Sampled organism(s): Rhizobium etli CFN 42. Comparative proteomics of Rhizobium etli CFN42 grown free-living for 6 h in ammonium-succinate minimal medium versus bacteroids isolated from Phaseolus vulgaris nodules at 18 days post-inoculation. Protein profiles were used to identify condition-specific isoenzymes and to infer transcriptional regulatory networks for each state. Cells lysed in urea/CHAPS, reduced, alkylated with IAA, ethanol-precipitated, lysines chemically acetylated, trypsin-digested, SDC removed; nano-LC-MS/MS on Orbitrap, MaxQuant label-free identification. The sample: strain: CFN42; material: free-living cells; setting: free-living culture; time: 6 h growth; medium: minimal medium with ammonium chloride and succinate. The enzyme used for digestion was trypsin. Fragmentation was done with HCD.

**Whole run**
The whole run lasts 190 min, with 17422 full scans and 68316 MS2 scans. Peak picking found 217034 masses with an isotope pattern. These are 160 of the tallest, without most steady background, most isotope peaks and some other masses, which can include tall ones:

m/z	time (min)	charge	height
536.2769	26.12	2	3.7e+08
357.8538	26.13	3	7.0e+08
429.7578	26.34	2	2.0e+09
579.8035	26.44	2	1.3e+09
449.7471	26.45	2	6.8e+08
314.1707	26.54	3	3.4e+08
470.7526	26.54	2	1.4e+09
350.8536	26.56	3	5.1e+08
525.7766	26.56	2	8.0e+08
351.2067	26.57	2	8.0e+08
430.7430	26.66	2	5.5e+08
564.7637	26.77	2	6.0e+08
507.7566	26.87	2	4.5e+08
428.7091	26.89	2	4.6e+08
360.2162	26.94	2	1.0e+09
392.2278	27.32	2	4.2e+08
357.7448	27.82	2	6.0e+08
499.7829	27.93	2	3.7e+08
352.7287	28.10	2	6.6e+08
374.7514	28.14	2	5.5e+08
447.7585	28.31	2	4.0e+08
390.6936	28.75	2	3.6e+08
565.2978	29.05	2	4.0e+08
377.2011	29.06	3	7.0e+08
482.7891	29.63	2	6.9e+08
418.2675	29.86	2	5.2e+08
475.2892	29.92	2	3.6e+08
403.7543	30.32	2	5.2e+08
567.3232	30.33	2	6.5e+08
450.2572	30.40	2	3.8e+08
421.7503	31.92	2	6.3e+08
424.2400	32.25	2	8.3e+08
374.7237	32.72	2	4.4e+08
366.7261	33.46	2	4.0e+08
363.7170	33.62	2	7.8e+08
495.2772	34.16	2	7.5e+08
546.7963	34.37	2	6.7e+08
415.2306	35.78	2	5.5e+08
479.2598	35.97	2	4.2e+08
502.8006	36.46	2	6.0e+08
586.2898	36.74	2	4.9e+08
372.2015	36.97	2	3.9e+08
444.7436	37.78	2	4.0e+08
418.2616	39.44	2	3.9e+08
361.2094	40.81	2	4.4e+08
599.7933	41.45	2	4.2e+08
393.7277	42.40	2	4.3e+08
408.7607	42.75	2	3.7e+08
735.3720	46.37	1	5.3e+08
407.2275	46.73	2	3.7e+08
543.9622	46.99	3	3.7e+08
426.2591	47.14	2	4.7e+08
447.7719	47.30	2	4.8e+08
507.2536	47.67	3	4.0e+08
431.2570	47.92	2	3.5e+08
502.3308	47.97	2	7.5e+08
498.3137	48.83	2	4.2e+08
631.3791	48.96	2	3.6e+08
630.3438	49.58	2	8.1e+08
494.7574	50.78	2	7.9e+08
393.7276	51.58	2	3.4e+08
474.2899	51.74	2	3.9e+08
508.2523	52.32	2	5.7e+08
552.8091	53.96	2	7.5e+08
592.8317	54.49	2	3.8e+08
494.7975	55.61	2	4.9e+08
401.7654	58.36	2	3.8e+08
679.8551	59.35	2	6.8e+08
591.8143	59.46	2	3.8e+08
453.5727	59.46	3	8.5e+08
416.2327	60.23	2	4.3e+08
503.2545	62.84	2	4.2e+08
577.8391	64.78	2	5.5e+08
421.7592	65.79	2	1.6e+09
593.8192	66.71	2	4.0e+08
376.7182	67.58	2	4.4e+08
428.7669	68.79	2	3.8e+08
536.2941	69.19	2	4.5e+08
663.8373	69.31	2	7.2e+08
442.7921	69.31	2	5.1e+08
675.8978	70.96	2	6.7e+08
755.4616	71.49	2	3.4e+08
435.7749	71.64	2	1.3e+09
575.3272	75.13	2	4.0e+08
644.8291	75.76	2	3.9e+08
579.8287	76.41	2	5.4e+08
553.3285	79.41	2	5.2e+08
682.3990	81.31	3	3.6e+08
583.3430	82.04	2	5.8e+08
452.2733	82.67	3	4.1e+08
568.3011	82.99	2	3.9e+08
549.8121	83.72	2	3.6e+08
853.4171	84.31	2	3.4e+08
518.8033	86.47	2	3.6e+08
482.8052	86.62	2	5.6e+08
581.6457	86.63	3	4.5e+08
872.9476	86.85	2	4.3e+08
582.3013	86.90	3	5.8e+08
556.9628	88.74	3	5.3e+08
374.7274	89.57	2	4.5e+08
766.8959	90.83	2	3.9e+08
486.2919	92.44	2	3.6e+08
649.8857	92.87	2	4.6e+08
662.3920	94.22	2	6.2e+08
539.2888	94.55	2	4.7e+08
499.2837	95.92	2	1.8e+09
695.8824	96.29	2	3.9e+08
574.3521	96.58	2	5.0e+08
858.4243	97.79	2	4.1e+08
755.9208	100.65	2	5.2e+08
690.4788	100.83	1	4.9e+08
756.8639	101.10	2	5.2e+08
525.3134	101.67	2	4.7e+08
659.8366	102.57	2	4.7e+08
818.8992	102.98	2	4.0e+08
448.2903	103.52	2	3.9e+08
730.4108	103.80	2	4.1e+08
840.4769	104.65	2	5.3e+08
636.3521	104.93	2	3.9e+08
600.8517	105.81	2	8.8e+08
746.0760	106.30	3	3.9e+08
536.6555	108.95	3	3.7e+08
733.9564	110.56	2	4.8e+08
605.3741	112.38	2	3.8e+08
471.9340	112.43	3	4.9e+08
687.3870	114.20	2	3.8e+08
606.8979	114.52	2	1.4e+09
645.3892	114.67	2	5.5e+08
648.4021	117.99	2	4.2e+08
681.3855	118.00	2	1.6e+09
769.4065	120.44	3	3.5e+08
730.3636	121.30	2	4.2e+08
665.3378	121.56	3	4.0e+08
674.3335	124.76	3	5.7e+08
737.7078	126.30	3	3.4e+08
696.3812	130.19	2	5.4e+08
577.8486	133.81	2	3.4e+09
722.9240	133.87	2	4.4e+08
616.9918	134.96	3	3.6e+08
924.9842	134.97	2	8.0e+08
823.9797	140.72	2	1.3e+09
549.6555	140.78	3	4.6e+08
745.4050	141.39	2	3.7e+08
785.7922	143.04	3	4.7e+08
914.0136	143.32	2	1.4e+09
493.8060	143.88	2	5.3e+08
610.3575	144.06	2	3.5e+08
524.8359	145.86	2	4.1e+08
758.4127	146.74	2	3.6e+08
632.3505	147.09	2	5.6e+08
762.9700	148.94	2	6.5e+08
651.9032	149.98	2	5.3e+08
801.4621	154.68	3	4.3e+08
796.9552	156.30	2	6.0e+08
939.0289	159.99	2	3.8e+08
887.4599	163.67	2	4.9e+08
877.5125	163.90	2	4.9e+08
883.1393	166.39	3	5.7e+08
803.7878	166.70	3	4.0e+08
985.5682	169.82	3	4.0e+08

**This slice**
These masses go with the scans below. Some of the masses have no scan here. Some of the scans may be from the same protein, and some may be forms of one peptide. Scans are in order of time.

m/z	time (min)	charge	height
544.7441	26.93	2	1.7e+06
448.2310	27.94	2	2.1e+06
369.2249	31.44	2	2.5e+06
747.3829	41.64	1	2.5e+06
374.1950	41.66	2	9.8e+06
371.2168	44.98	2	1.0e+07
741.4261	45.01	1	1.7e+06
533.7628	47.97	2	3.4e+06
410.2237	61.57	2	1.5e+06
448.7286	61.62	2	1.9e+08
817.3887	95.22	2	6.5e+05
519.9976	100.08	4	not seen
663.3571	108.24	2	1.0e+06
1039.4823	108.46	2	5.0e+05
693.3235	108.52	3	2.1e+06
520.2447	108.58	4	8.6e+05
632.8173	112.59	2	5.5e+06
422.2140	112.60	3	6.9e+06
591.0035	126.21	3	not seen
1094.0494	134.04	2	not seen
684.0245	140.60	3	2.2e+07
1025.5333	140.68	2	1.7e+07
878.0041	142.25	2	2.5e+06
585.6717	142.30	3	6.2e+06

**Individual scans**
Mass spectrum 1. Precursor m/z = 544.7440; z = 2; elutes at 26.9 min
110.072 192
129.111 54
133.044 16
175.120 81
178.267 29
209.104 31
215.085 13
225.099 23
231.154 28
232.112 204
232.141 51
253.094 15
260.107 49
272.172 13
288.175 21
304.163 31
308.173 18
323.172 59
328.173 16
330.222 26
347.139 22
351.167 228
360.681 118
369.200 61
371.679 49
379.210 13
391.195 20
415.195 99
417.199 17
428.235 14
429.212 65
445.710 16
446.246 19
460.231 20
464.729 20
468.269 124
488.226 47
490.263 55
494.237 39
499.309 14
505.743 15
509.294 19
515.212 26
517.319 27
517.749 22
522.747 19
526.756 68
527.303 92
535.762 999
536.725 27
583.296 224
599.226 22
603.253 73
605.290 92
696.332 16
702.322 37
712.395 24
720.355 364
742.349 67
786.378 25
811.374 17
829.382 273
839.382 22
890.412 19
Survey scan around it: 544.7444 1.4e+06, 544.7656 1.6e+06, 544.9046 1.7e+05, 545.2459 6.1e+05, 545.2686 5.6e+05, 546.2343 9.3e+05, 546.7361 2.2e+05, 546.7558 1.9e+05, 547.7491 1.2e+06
Labelled peaks:
829.382,y7
232.112,a2
110.072,imm(H)
415.195,y7²⁺
605.290,y5
175.120,y1
742.349,y6
490.263,y4
371.679,y6²⁺
260.107,b2
304.163,y2
347.139,b3
599.226,b5
391.195,y3
464.729,y8²⁺
811.374,y7-H2O
133.044,a1
Best match: C[Carbamidomethyl]VSHDVSER, 99%
Protein: Probable bifunctional 2-hydroxyhepta-2,4-diene-1,7-dioate isomerase/5-carboxymethyl-2-oxo-hex-3-ene-1, 7-dioatedecarboxylase (RHE_CH00016, Q2KE87)

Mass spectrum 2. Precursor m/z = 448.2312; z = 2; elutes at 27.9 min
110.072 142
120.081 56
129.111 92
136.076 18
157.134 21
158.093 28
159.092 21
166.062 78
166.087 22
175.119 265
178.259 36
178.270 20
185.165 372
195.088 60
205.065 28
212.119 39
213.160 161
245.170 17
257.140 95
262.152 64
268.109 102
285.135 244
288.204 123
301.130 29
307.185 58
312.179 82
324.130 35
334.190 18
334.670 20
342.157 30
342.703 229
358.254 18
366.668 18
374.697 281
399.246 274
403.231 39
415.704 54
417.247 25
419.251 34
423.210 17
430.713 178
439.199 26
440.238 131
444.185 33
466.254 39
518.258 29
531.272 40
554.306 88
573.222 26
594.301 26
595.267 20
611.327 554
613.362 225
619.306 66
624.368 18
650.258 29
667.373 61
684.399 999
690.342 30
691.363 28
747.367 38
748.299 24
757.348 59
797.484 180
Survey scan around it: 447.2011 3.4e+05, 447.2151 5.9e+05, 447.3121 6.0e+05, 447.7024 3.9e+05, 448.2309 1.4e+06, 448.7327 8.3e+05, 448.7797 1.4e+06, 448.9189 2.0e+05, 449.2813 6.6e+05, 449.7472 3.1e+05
Labelled peaks:
611.327,y5
374.697,y6²⁺
175.119,y1
285.135,b2
110.072,imm(H)
288.204,y2
257.140,a2
554.306,y4
120.081,imm(F)
324.130,internal-GHE
342.157,b3
158.093,y1-NH3
594.301,y5-NH3
417.247,y3
Best match: FHGHELR, 99%
Protein: Probable transcriptional regulator protein, LacI family (RHE_PE00447, Q2JZY4)

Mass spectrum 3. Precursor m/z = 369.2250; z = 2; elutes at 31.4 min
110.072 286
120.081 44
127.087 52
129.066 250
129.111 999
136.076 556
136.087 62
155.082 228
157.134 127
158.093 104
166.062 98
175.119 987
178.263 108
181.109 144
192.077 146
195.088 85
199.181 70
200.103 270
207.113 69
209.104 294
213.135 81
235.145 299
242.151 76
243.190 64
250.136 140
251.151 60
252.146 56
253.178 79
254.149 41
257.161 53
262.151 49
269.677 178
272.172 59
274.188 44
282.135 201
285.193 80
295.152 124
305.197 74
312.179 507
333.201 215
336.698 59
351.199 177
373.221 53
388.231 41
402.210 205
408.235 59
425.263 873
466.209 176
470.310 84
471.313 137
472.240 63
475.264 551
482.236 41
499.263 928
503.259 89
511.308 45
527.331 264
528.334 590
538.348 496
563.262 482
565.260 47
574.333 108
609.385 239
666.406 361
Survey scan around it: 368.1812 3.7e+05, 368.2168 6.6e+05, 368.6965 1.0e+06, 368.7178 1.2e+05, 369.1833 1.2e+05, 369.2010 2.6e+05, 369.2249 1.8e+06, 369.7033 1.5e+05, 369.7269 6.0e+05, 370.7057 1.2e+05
Labelled peaks:
175.119,y1
425.263,y3
312.179,y2
538.348,y4
666.406,y6
110.072,imm(H)
200.103,b3
129.066,b2
609.385,y5
269.677,y4²⁺
295.152,y2-NH3
158.093,y1-NH3
242.151,internal-GAL
305.197,y5²⁺
408.235,y3-NH3
Best match: AGALIHR, 99%
Protein: Competence-damage associated protein (cinA2, Q2K8V6)

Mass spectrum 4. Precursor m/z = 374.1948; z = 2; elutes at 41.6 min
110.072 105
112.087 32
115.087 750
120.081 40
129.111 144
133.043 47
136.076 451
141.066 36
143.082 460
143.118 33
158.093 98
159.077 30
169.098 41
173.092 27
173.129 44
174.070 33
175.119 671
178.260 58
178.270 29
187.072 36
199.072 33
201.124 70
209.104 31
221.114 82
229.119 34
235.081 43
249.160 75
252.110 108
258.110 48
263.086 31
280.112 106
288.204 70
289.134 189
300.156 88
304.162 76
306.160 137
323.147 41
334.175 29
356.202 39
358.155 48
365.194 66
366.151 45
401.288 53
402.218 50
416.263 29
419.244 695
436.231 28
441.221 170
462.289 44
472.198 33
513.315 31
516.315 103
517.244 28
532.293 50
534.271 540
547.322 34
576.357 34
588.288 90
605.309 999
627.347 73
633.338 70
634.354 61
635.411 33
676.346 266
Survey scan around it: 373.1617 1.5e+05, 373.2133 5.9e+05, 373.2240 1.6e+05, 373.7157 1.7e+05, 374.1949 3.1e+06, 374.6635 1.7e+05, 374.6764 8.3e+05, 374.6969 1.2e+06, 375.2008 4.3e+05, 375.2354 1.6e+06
Labelled peaks:
605.309,y5
115.087,a2
419.244,y3
175.119,y1
534.271,y4
143.082,b2
676.346,y6
289.134,y2-NH3
306.160,y2
158.093,y1-NH3
588.288,y5-NH3
300.156,internal-ADI
201.124,internal-DI-CO
402.218,y3-NH3
258.110,internal-AAD
187.072,internal-AD
229.119,internal-DI
112.087,imm(R-NH3)
159.077,internal-AD-CO
517.244,y4-NH3
Best match: AAADIMR, 99%
Protein: Probable intracellular PHB depolymerase protein (RHE_CH00017, Q2KE86)

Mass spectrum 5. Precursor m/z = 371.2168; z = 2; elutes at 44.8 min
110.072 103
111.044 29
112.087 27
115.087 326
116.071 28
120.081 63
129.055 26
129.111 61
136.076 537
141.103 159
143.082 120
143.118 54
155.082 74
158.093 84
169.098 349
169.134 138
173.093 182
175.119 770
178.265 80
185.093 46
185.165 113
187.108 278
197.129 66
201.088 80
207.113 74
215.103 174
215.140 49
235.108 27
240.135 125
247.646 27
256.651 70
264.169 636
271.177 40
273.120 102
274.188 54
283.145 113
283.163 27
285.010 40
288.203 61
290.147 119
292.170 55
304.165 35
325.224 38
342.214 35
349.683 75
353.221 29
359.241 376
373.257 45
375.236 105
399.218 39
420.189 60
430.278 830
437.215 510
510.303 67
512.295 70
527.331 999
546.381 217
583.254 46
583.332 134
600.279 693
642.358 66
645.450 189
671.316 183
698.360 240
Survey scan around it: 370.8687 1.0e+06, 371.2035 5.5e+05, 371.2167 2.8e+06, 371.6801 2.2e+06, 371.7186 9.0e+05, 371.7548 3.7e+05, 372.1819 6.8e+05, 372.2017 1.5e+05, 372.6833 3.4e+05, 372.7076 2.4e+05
Labelled peaks:
527.331,y5
430.278,y4
175.119,y1
264.169,y5²⁺
359.241,y3
169.098,internal-PA
115.087,internal-AA-CO
187.108,a2
215.103,b2
141.103,internal-PA-CO
240.135,internal-PAA
143.082,internal-AA
158.093,y1-NH3
510.303,y5-NH3
642.358,y6
288.203,y2
271.177,y2-NH3
342.214,y3-NH3
353.221,internal-PAAI
112.087,imm(R-NH3)
Best match: VDPAAIR, 99%
Protein: Probable intracellular PHB depolymerase protein (RHE_CH00017, Q2KE86)
Likely interfering peptide: AELVDAHTVR, charge 3, m/z 370.87; its peaks: b2 201.088, y2 274.188, y3 375.236, y4 512.295, y5 583.332, y6 698.360

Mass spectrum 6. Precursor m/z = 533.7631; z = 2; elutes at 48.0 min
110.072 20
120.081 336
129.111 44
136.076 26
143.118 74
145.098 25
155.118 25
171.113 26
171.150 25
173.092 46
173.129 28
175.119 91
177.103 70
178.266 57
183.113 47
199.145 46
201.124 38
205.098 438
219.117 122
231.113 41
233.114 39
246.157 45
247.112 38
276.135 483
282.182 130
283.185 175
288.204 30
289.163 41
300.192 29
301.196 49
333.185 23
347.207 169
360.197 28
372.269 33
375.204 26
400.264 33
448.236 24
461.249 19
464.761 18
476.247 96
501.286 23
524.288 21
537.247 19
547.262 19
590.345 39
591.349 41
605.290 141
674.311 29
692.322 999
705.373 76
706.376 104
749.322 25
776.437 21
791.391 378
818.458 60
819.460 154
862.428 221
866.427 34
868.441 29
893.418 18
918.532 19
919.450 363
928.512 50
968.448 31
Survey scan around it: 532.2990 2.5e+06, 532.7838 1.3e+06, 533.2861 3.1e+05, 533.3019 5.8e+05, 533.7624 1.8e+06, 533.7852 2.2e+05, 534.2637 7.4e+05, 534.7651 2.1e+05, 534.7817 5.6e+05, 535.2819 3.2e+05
Labelled peaks:
692.322,y6
276.135,b3
205.098,b2
791.391,y7
919.450,y9
120.081,imm(F)
862.428,y8
347.207,y3
605.290,y5
476.247,y4
175.119,y1
143.118,internal-AV-CO
177.103,a2
173.092,internal-TA
246.157,y2
674.311,y6-H2O
171.113,internal-AV
375.204,b4
145.098,internal-TA-CO
Best match: FGAVSEETAR, 99%
Protein: Competence-damage associated protein (cinA2, Q2K8V6)

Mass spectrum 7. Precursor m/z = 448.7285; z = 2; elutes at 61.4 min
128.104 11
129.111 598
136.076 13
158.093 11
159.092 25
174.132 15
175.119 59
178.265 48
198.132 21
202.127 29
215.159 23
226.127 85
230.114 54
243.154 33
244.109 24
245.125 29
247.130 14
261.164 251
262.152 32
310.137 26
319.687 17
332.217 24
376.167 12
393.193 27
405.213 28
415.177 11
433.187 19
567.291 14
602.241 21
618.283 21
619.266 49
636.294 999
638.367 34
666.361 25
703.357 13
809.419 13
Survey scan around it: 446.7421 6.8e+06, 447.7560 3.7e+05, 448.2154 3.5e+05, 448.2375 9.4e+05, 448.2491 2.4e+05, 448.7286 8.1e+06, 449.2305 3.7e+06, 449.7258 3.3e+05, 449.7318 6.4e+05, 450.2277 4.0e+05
Labelled peaks: -
Best match: unknown

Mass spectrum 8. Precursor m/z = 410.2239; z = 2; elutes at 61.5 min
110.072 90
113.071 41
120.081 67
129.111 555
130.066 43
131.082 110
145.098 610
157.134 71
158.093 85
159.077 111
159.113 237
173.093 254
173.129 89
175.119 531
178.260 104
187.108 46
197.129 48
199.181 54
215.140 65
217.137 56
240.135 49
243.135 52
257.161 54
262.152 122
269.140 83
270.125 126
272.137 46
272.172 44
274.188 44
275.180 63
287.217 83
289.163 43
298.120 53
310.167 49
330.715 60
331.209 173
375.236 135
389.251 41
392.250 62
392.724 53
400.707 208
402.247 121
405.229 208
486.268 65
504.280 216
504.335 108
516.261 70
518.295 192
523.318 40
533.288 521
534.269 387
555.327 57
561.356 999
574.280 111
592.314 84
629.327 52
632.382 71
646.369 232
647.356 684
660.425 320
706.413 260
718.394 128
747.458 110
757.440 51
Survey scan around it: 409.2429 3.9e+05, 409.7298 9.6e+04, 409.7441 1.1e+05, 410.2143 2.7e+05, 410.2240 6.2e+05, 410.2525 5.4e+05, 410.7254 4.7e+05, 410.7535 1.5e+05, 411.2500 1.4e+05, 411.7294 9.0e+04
Labelled peaks:
647.356,y5
145.098,a2
175.119,y1
534.269,y4
173.093,b2
405.229,y3
718.394,y6
158.093,y1-NH3
516.261,y4-H2O
257.161,y2-NH3
274.188,y2
Best match: TALEMVR, 99%
Protein: Competence-damage associated protein (cinA2, Q2K8V6)

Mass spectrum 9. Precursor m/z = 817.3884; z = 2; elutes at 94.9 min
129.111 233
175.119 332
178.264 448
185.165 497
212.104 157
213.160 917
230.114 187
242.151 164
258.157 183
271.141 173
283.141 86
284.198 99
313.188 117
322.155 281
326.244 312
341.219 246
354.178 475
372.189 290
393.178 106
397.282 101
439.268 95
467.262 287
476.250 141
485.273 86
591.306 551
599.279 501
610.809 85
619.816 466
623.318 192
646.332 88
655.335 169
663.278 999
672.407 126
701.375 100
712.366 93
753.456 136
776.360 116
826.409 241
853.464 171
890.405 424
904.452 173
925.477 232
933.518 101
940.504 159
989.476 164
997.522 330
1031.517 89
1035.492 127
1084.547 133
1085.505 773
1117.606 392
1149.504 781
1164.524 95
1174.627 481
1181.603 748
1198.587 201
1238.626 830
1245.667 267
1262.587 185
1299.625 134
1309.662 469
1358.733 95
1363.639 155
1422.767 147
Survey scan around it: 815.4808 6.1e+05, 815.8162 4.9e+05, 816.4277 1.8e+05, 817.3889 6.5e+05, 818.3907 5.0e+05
Labelled peaks:
663.278,y5
1149.504,y9
1085.505,y9-CH4SO
599.279,y5-CH4SO
354.178,b4-H2O
890.405,y7
175.119,y1
372.189,b4
467.262,b5-H2O
322.155,y2
826.409,y7-CH4SO
925.477,y8-CH4SO
1198.587,y10-CH4SO
1262.587,y10
258.157,y2-CH4SO
271.141,b3
989.476,y8
1363.639,y11
776.360,y6
712.366,y6-CH4SO
485.273,b5
Best match: AAQTIC[Carbamidomethyl]VNIPEDM[Oxidation]R, 99%
Protein: Probable intracellular PHB depolymerase protein (RHE_CH00017, Q2KE86)

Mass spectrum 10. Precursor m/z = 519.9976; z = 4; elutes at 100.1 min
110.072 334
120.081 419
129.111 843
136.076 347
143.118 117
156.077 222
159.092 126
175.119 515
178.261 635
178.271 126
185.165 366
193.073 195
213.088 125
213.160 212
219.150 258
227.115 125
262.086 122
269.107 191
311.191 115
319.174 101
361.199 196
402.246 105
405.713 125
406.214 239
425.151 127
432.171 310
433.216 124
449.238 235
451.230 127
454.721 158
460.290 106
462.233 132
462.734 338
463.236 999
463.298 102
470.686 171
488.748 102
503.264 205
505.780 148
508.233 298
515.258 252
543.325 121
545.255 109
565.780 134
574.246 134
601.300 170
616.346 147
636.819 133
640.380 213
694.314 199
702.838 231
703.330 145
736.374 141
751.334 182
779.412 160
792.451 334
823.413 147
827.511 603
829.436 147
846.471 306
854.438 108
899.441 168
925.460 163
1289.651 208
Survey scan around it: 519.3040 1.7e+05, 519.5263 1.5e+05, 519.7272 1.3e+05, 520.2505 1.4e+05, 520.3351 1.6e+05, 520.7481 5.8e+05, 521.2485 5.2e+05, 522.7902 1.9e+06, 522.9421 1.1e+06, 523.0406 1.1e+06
Labelled peaks:
175.119,y1
120.081,imm(F)
136.076,imm(Y)
110.072,imm(H)
432.171,b3
702.838,y13²⁺
269.107,b2
899.441,y8
823.413,y15²⁺
736.374,y7
433.216,y4
545.255,b4
319.174,y3
Best match: MHYLQPDVGHYGVFNGSR, 95%
Protein: Probable intracellular PHB depolymerase protein (RHE_CH00017, Q2KE86)

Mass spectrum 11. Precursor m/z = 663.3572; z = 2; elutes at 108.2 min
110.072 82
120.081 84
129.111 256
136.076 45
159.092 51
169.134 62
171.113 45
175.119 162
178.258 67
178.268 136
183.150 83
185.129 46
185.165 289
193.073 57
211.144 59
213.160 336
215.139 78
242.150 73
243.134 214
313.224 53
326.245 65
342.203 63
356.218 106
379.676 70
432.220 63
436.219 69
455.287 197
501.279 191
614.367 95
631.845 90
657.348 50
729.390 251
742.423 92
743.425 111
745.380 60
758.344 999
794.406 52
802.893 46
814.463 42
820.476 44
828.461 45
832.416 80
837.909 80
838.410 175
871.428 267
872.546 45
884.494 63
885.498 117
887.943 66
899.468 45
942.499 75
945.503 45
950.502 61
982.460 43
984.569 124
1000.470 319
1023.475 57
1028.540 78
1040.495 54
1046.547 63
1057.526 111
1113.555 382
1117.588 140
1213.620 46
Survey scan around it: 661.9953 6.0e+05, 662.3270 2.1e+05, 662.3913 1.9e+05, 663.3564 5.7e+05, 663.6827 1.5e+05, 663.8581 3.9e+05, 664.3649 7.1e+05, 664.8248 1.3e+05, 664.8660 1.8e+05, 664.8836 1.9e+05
Labelled peaks:
758.344,y7
1113.555,y10
213.160,b2
1000.470,y9
185.165,a2
871.428,y8
243.134,internal-IE
455.287,b4
175.119,y1
356.218,internal-IIE
183.150,internal-LP-CO
215.139,internal-IE-CO
379.676,y7²⁺
436.219,y8²⁺
326.245,b3
432.220,y4
211.144,internal-LP
982.460,y9-H2O
Best match: VIIELPNDEAGR, 99%
Protein: Mechanosensitive ion channel protein (RHE_CH02151, Q2K8A2)

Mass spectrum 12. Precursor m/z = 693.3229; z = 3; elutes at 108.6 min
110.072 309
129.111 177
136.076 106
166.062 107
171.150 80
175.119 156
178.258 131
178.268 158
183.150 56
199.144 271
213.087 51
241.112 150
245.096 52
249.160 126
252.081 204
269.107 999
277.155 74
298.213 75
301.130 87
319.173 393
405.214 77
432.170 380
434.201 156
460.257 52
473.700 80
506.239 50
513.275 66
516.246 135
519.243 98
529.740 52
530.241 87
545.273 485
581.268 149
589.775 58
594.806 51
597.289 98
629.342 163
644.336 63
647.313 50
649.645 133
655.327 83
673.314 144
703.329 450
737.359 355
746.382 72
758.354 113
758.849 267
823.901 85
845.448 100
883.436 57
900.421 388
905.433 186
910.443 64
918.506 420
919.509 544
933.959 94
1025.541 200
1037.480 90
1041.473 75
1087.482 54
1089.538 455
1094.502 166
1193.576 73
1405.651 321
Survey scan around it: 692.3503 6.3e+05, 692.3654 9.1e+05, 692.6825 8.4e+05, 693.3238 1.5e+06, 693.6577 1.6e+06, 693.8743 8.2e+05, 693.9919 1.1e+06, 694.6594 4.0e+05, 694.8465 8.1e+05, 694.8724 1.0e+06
Relative to scan 10, this peptide measures about 0.99 Da heavier. The peaks in common include scan 10's b2, b3, y1 and y3. Shifted by that mass, divided by the ion's charge: scan 10's y4 to 434.201, y7 to 737.359, y8 to 900.421, y13²⁺ to 703.329, y15²⁺ to 823.901.
Labelled peaks:
269.107,b2
703.329,y13²⁺
319.173,y3
900.421,y8
432.170,b3
737.359,y7
1405.651,y13
110.072,imm(H)
758.849,y14-NH3²⁺
905.433,y16²⁺
1094.502,y10
434.201,y4
175.119,y1
241.112,a2
581.268,y5
673.314,b5
649.645,y17³⁺
249.160,internal-YL-CO
758.354,y14-H2O²⁺
136.076,imm(Y)
519.243,y9²⁺
597.289,y11²⁺
1037.480,y9
301.130,internal-HY
823.901,y15²⁺
405.214,internal-YLQ
277.155,internal-YL
1193.576,y11
589.775,b10²⁺
213.087,internal-PD
506.239,internal-PDVGH
Best match: MHYLQPDVGHYGVFN[Deamidated]GSR, 99%
Protein: Probable intracellular PHB depolymerase protein (RHE_CH00017, Q2KE86)

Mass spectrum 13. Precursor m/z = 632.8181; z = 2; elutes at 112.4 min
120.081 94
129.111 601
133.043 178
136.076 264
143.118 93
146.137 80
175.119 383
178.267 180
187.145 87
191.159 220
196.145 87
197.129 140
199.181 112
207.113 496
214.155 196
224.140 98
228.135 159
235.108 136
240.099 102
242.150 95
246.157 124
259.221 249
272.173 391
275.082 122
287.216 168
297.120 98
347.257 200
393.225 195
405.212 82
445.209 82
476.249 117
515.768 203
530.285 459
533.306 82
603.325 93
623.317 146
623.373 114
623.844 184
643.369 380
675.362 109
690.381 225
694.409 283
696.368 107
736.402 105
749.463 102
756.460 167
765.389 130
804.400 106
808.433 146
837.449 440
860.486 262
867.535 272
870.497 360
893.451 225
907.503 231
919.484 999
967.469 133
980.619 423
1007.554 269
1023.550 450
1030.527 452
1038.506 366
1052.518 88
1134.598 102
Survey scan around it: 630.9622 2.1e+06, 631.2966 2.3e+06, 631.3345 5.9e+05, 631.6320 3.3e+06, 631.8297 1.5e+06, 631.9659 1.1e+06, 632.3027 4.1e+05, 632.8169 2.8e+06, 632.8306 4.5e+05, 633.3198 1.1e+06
Labelled peaks:
207.113,a2
530.285,y4
1030.527,y8
175.119,y1
643.369,y5
870.497,y7
515.768,y8²⁺
393.225,y3
133.043,imm(C(cam))
756.460,y6
235.108,b2
246.157,y2
120.081,imm(F)
Best match: SFC[Carbamidomethyl]NLLHFAR, 99%
Protein: Probable intracellular PHB depolymerase protein (RHE_CH00017, Q2KE86)

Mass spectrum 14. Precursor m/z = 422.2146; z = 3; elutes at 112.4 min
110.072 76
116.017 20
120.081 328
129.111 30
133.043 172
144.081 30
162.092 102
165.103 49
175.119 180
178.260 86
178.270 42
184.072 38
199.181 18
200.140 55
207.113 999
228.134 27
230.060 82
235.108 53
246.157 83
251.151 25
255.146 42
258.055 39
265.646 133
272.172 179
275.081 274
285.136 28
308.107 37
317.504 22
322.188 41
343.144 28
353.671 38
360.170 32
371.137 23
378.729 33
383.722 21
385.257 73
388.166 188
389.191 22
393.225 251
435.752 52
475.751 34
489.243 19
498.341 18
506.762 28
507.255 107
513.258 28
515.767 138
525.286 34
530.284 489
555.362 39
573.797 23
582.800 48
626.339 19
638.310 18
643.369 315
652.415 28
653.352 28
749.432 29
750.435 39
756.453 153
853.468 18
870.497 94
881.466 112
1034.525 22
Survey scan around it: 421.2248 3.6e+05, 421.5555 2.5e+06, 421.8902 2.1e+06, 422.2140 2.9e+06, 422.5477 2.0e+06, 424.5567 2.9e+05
Same neutral mass as scan 13, at another charge and at about the same time. Shared peaks include that scan's y1, y2, y3, y4, y5, y6, y7 and y8²⁺.
Labelled peaks:
207.113,a2
530.284,y4
120.081,imm(F)
643.369,y5
275.081,internal-C[Carbamidomethyl]N
393.225,y3
388.166,internal-C[Carbamidomethyl]NL
175.119,y1
133.043,imm(C(cam))
756.453,y6
515.767,y8²⁺
265.646,y4²⁺
507.255,y8-NH3²⁺
870.497,y7
246.157,y2
110.072,imm(H)
200.140,internal-NL-CO
235.108,b2
435.752,y7²⁺
322.188,y5²⁺
308.107,internal-FC[Carbamidomethyl]
378.729,y6²⁺
285.136,internal-HF
513.258,y4-NH3
228.134,internal-NL
251.151,internal-LH
626.339,y5-NH3
853.468,y7-NH3
Best match: SFC[Carbamidomethyl]NLLHFAR, 99%
Protein: Probable intracellular PHB depolymerase protein (RHE_CH00017, Q2KE86)

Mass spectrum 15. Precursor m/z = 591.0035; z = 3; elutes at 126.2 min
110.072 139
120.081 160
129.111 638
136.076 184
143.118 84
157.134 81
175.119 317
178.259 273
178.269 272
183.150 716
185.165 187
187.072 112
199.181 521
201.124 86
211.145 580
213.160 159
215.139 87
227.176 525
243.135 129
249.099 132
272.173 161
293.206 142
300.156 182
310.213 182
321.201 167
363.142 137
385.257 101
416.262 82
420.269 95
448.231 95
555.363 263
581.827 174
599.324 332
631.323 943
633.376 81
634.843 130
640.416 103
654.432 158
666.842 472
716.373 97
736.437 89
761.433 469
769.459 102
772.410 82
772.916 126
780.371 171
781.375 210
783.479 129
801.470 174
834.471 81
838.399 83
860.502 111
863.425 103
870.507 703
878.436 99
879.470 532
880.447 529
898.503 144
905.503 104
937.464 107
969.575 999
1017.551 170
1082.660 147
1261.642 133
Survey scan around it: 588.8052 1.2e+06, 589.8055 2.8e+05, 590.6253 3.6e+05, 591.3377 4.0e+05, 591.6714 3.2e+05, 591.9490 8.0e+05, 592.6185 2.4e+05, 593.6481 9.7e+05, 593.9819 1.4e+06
Labelled peaks:
631.323,y11²⁺
227.176,b2
199.181,a2
666.842,y12²⁺
599.324,y11-CH4SO²⁺
175.119,y1
555.363,y5-H2O
136.076,imm(Y)
1017.551,y9
898.503,b9
110.072,imm(H)
1261.642,y11
634.843,y12-CH4SO²⁺
772.916,y14²⁺
716.373,y13²⁺
736.437,y6
Best match: ILIVAPM[Oxidation]SGHYATLLR, 99%
Protein: Probable intracellular PHB depolymerase protein (RHE_CH00017, Q2KE86)

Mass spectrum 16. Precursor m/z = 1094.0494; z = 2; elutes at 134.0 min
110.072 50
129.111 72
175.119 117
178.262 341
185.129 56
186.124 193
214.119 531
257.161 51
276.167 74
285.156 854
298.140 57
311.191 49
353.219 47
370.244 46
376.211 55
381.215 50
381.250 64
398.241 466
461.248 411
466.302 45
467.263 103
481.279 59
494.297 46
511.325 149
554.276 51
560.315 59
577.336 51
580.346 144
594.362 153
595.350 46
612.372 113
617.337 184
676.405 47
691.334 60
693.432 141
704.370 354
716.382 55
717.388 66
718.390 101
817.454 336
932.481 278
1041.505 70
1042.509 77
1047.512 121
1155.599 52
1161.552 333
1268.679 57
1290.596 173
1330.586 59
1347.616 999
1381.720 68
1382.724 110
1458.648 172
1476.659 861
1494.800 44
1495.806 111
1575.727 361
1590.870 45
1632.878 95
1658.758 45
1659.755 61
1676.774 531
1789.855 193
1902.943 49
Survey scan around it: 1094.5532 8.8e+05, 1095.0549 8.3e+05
Labelled peaks:
1347.616,y13
1476.659,y14
285.156,b3
1676.774,y16
214.119,b2
398.241,b4
461.248,y4
1575.727,y15
704.370,y7
817.454,y8
1161.552,y11
932.481,y9
186.124,a2
1789.855,y17
617.337,y6
1290.596,y12
1458.648,y14-H2O
594.362,b6-H2O
511.325,b5
693.432,b7-H2O
1047.512,y10
175.119,y1
612.372,b6
276.167,y2
1659.755,y16-NH3
560.315,y5
1330.586,y13-NH3
185.129,internal-AL
257.161,a3
381.215,b4-NH3
1902.943,y18
595.350,b6-NH3
370.244,a4
494.297,b5-NH3
1658.758,y16-H2O
Best match: NVALLTVEGENDDISGVGQTR, 99%
Protein: Probable intracellular PHB depolymerase protein (RHE_CH00017, Q2KE86)

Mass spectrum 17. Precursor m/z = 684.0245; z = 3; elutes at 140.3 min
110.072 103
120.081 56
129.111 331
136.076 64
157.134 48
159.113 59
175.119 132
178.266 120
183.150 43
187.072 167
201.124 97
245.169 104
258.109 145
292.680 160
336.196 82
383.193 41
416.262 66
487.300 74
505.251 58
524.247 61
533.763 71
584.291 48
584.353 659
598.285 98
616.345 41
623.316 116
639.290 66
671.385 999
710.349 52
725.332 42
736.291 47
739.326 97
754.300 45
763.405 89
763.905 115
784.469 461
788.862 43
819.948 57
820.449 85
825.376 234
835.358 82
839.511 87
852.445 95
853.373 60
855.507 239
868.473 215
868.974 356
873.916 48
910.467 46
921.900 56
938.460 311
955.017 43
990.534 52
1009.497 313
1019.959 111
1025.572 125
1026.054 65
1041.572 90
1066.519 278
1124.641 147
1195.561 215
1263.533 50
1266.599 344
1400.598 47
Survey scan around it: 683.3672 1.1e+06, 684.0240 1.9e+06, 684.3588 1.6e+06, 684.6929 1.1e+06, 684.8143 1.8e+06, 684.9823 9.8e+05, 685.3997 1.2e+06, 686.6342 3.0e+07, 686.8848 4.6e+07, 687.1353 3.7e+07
Labelled peaks:
671.385,y7
584.353,y6
784.469,y8
1266.599,b13
1009.497,b10
938.460,b9
1066.519,b11
855.507,y9
825.376,b8
1195.561,b12
187.072,internal-GE
292.680,y6²⁺
258.109,internal-AGE
175.119,y1
623.316,b6
110.072,imm(H)
598.285,b12²⁺
201.124,a2
1041.572,y11
336.196,y7²⁺
487.300,y5
533.763,b11²⁺
416.262,y4
524.247,b5
505.251,b10²⁺
710.349,b7
910.467,a9
Best match: DLSAHVSDIAGEAISPAGLAR, 99%
Protein: Probable bifunctional 2-hydroxyhepta-2,4-diene-1,7-dioate isomerase/5-carboxymethyl-2-oxo-hex-3-ene-1, 7-dioatedecarboxylase (RHE_CH00016, Q2KE87)

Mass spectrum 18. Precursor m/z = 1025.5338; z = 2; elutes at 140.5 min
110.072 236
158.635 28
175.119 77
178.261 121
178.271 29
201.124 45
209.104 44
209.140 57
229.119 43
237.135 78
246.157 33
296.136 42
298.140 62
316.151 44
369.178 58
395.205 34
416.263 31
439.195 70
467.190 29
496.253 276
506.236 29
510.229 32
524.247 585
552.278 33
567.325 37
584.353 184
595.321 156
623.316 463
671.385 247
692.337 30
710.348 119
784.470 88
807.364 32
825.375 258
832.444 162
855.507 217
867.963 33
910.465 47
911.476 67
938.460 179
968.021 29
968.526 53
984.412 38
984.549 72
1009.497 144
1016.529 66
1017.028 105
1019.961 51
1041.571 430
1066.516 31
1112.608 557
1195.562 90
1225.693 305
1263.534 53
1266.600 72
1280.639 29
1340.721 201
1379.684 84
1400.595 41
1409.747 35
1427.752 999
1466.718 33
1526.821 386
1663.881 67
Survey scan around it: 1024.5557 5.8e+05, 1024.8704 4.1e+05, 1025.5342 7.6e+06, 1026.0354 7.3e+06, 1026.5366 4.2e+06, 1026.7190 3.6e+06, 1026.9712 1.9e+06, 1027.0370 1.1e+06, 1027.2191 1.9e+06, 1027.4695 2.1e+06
The same neutral mass as scan 17, at another charge and at about the same time. Recurring here: that scan's b13, y1, y4, y6, y7, y8, y9 and y11.
Labelled peaks:
1427.752,y15
524.247,b5
1112.608,y12
623.316,b6
1041.571,y11
1526.821,y16
1225.693,y13
496.253,a5
825.375,b8
671.385,y7
110.072,imm(H)
855.507,y9
1340.721,y14
584.353,y6
938.460,b9
832.444,y17²⁺
595.321,a6
1009.497,b10
710.348,b7
1017.028,prec-NH3²⁺
1195.562,b12
784.470,y8
1379.684,b14
237.135,internal-HV
175.119,y1
984.549,y10
1266.600,b13
439.195,internal-HVSD
911.476,y19²⁺
1663.881,y17
1016.529,prec-H2O²⁺
298.140,b3-H2O
369.178,b4-H2O
209.140,internal-HV-CO
968.526,y20²⁺+i
910.465,a9
201.124,a2
316.151,b3
209.104,internal-AH
229.119,b2
296.136,internal-SAH
567.325,y6-NH3
1409.747,y15-H2O
395.205,internal-SAHV
1466.718,b15
867.963,y18²⁺
246.157,y2
807.364,b8-H2O
416.263,y4
1066.516,b11
692.337,b7-H2O
968.021,y20²⁺
506.236,b5-H2O
Best match: DLSAHVSDIAGEAISPAGLAR, 99%
Protein: Probable bifunctional 2-hydroxyhepta-2,4-diene-1,7-dioate isomerase/5-carboxymethyl-2-oxo-hex-3-ene-1, 7-dioatedecarboxylase (RHE_CH00016, Q2KE87)
Likely interfering peptide: AEEHAESVMPGFTHLQTAQPVTFGHHC[Carbamidomethyl]MAYVEMFGR, charge 4, m/z 1026.47; its peaks: b4 467.190, b9 984.412, y10 1263.534, y11 1400.595

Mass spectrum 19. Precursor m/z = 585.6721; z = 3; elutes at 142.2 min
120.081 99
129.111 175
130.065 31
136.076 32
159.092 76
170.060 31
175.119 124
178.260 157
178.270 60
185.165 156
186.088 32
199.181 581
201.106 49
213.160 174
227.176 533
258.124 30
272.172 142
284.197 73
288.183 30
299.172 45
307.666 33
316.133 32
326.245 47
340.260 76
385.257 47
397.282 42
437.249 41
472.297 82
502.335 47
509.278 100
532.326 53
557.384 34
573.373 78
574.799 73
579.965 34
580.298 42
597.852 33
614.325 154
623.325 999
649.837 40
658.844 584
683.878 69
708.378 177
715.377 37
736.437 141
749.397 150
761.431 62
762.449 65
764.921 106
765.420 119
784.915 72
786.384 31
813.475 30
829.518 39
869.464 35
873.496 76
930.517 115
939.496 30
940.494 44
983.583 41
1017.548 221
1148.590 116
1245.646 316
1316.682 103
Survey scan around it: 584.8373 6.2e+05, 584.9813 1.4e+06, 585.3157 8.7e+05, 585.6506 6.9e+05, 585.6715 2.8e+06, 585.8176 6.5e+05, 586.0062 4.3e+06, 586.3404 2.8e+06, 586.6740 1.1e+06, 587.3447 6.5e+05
Relative to scan 15, this peptide measures about 15.99 Da lighter. Recurring here: scan 15's b2, y1, y6 and y9. Shifted by that mass, divided by the ion's charge: that scan's y11 to 1245.646, y11²⁺ to 623.325, y12²⁺ to 658.844, y13²⁺ to 708.378, y14²⁺ to 764.921.
Labelled peaks:
623.325,y11²⁺
658.844,y12²⁺
199.181,a2
227.176,b2
1245.646,y11
1017.548,y9
708.378,y13²⁺
213.160,internal-IV
185.165,internal-IV-CO
614.325,y11-H2O²⁺
736.437,y6
175.119,y1
765.420,y14²⁺+i
1148.590,y10
930.517,y8
764.921,y14²⁺
1316.682,y12
509.278,y9²⁺
573.373,y5
340.260,b3
873.496,y7
284.197,internal-IVA
574.799,y10²⁺
502.335,y4
326.245,internal-LIV
397.282,internal-LIVA
437.249,y7²⁺
649.837,y12-H2O²⁺
316.133,internal-PMS
136.076,imm(Y)
Best match: ILIVAPMSGHYATLLR, 99%
Protein: Probable intracellular PHB depolymerase protein (RHE_CH00017, Q2KE86)

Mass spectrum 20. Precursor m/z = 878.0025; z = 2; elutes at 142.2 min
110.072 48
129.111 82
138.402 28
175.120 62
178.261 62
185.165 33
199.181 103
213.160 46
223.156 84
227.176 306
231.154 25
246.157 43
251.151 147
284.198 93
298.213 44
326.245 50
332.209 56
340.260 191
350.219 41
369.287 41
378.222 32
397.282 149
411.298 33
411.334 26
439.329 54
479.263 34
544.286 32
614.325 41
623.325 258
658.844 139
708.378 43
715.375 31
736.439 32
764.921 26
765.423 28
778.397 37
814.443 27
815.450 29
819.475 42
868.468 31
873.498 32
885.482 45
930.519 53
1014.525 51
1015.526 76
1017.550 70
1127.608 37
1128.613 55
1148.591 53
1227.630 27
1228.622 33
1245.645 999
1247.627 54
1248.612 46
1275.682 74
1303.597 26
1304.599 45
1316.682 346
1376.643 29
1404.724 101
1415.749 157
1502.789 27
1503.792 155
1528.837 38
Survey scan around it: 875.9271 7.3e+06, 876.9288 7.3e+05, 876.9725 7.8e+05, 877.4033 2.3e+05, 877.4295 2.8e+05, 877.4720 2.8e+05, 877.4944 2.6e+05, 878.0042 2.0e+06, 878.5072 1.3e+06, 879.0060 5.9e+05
The same neutral mass as scan 19, in a different charge state and at about the same time. Shared peaks include that scan's y9, y10, y11, y11²⁺, y12, y12²⁺, y13²⁺ and y14²⁺.
Labelled peaks:
1245.645,y11
1316.682,y12
227.176,b2
623.325,y11²⁺
340.260,b3
1415.749,y13
397.282,internal-LIVA
658.844,y12²⁺
199.181,a2
284.198,internal-IVA
1017.550,y9
175.120,y1
439.329,b4
930.519,y8
1148.591,y10
326.245,internal-LIV
110.072,imm(H)
213.160,internal-IV
708.378,y13²⁺
614.325,y11-H2O²⁺
1528.837,y14
1228.622,y11-NH3
185.165,internal-IV-CO
736.439,y6
873.498,y7
765.423,y14²⁺+i
1227.630,y11-H2O
411.334,a4
764.921,y14²⁺
Best match: ILIVAPMSGHYATLLR, 99%
Protein: Probable intracellular PHB depolymerase protein (RHE_CH00017, Q2KE86)

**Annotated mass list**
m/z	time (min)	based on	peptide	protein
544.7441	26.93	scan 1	C[Carbamidomethyl]VSHDVSER	Probable bifunctional 2-hydroxyhepta-2,4-diene-1,7-dioate isomerase/5-carboxymethyl-2-oxo-hex-3-ene-1, 7-dioatedecarboxylase (Q2KE87)
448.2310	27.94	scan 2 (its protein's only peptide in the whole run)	FHGHELR	Probable transcriptional regulator protein, LacI family (Q2JZY4) (rests on one peptide)
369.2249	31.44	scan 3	AGALIHR	cinA2
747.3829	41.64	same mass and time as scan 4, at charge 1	AAADIMR	Probable intracellular PHB depolymerase protein (Q2KE86)
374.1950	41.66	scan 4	AAADIMR	Probable intracellular PHB depolymerase protein (Q2KE86)
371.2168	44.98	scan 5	VDPAAIR	Probable intracellular PHB depolymerase protein (Q2KE86)
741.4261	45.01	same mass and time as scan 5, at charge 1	VDPAAIR	Probable intracellular PHB depolymerase protein (Q2KE86)
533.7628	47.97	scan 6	FGAVSEETAR	cinA2
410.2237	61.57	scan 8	TALEMVR	cinA2
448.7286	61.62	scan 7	unknown	-
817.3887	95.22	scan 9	AAQTIC[Carbamidomethyl]VNIPEDM[Oxidation]R	Probable intracellular PHB depolymerase protein (Q2KE86)
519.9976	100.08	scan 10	MHYLQPDVGHYGVFNGSR	Probable intracellular PHB depolymerase protein (Q2KE86)
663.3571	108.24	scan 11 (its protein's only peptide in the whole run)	VIIELPNDEAGR	Mechanosensitive ion channel protein (Q2K8A2) (rests on one peptide)
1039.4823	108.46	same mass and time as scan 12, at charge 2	MHYLQPDVGHYGVFN[Deamidated]GSR	Probable intracellular PHB depolymerase protein (Q2KE86)
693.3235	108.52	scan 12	MHYLQPDVGHYGVFN[Deamidated]GSR	Probable intracellular PHB depolymerase protein (Q2KE86)
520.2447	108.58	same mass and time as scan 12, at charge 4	MHYLQPDVGHYGVFN[Deamidated]GSR	Probable intracellular PHB depolymerase protein (Q2KE86)
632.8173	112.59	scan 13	SFC[Carbamidomethyl]NLLHFAR	Probable intracellular PHB depolymerase protein (Q2KE86)
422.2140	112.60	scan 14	SFC[Carbamidomethyl]NLLHFAR	Probable intracellular PHB depolymerase protein (Q2KE86)
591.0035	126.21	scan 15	ILIVAPM[Oxidation]SGHYATLLR	Probable intracellular PHB depolymerase protein (Q2KE86)
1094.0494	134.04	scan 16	NVALLTVEGENDDISGVGQTR	Probable intracellular PHB depolymerase protein (Q2KE86)
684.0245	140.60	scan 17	DLSAHVSDIAGEAISPAGLAR	Probable bifunctional 2-hydroxyhepta-2,4-diene-1,7-dioate isomerase/5-carboxymethyl-2-oxo-hex-3-ene-1, 7-dioatedecarboxylase (Q2KE87)
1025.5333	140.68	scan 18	DLSAHVSDIAGEAISPAGLAR	Probable bifunctional 2-hydroxyhepta-2,4-diene-1,7-dioate isomerase/5-carboxymethyl-2-oxo-hex-3-ene-1, 7-dioatedecarboxylase (Q2KE87)
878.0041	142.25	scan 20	ILIVAPMSGHYATLLR	Probable intracellular PHB depolymerase protein (Q2KE86)
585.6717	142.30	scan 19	ILIVAPMSGHYATLLR	Probable intracellular PHB depolymerase protein (Q2KE86)

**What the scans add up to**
- Scans 1, 17 and 18: 2 peptides of Probable bifunctional 2-hydroxyhepta-2,4-diene-1,7-dioate isomerase/5-carboxymethyl-2-oxo-hex-3-ene-1, 7-dioatedecarboxylase (RHE_CH00016, Q2KE87). These scans cover residues 25-45 and 150-158 of its 280 residues.
- Scans 3, 6 and 8: 3 peptides of Competence-damage associated protein (cinA2, Q2K8V6). These scans cover residues 77-86, 130-136 and 155-161 of its 166 residues.
- Scans 4, 5, 9, 10, 12, 13, 14, 15, 16, 19 and 20: 7 peptides of Probable intracellular PHB depolymerase protein (RHE_CH00017, Q2KE86). These scans cover residues 18-24, 85-94, 106-121 and 331-390 of its 425 residues.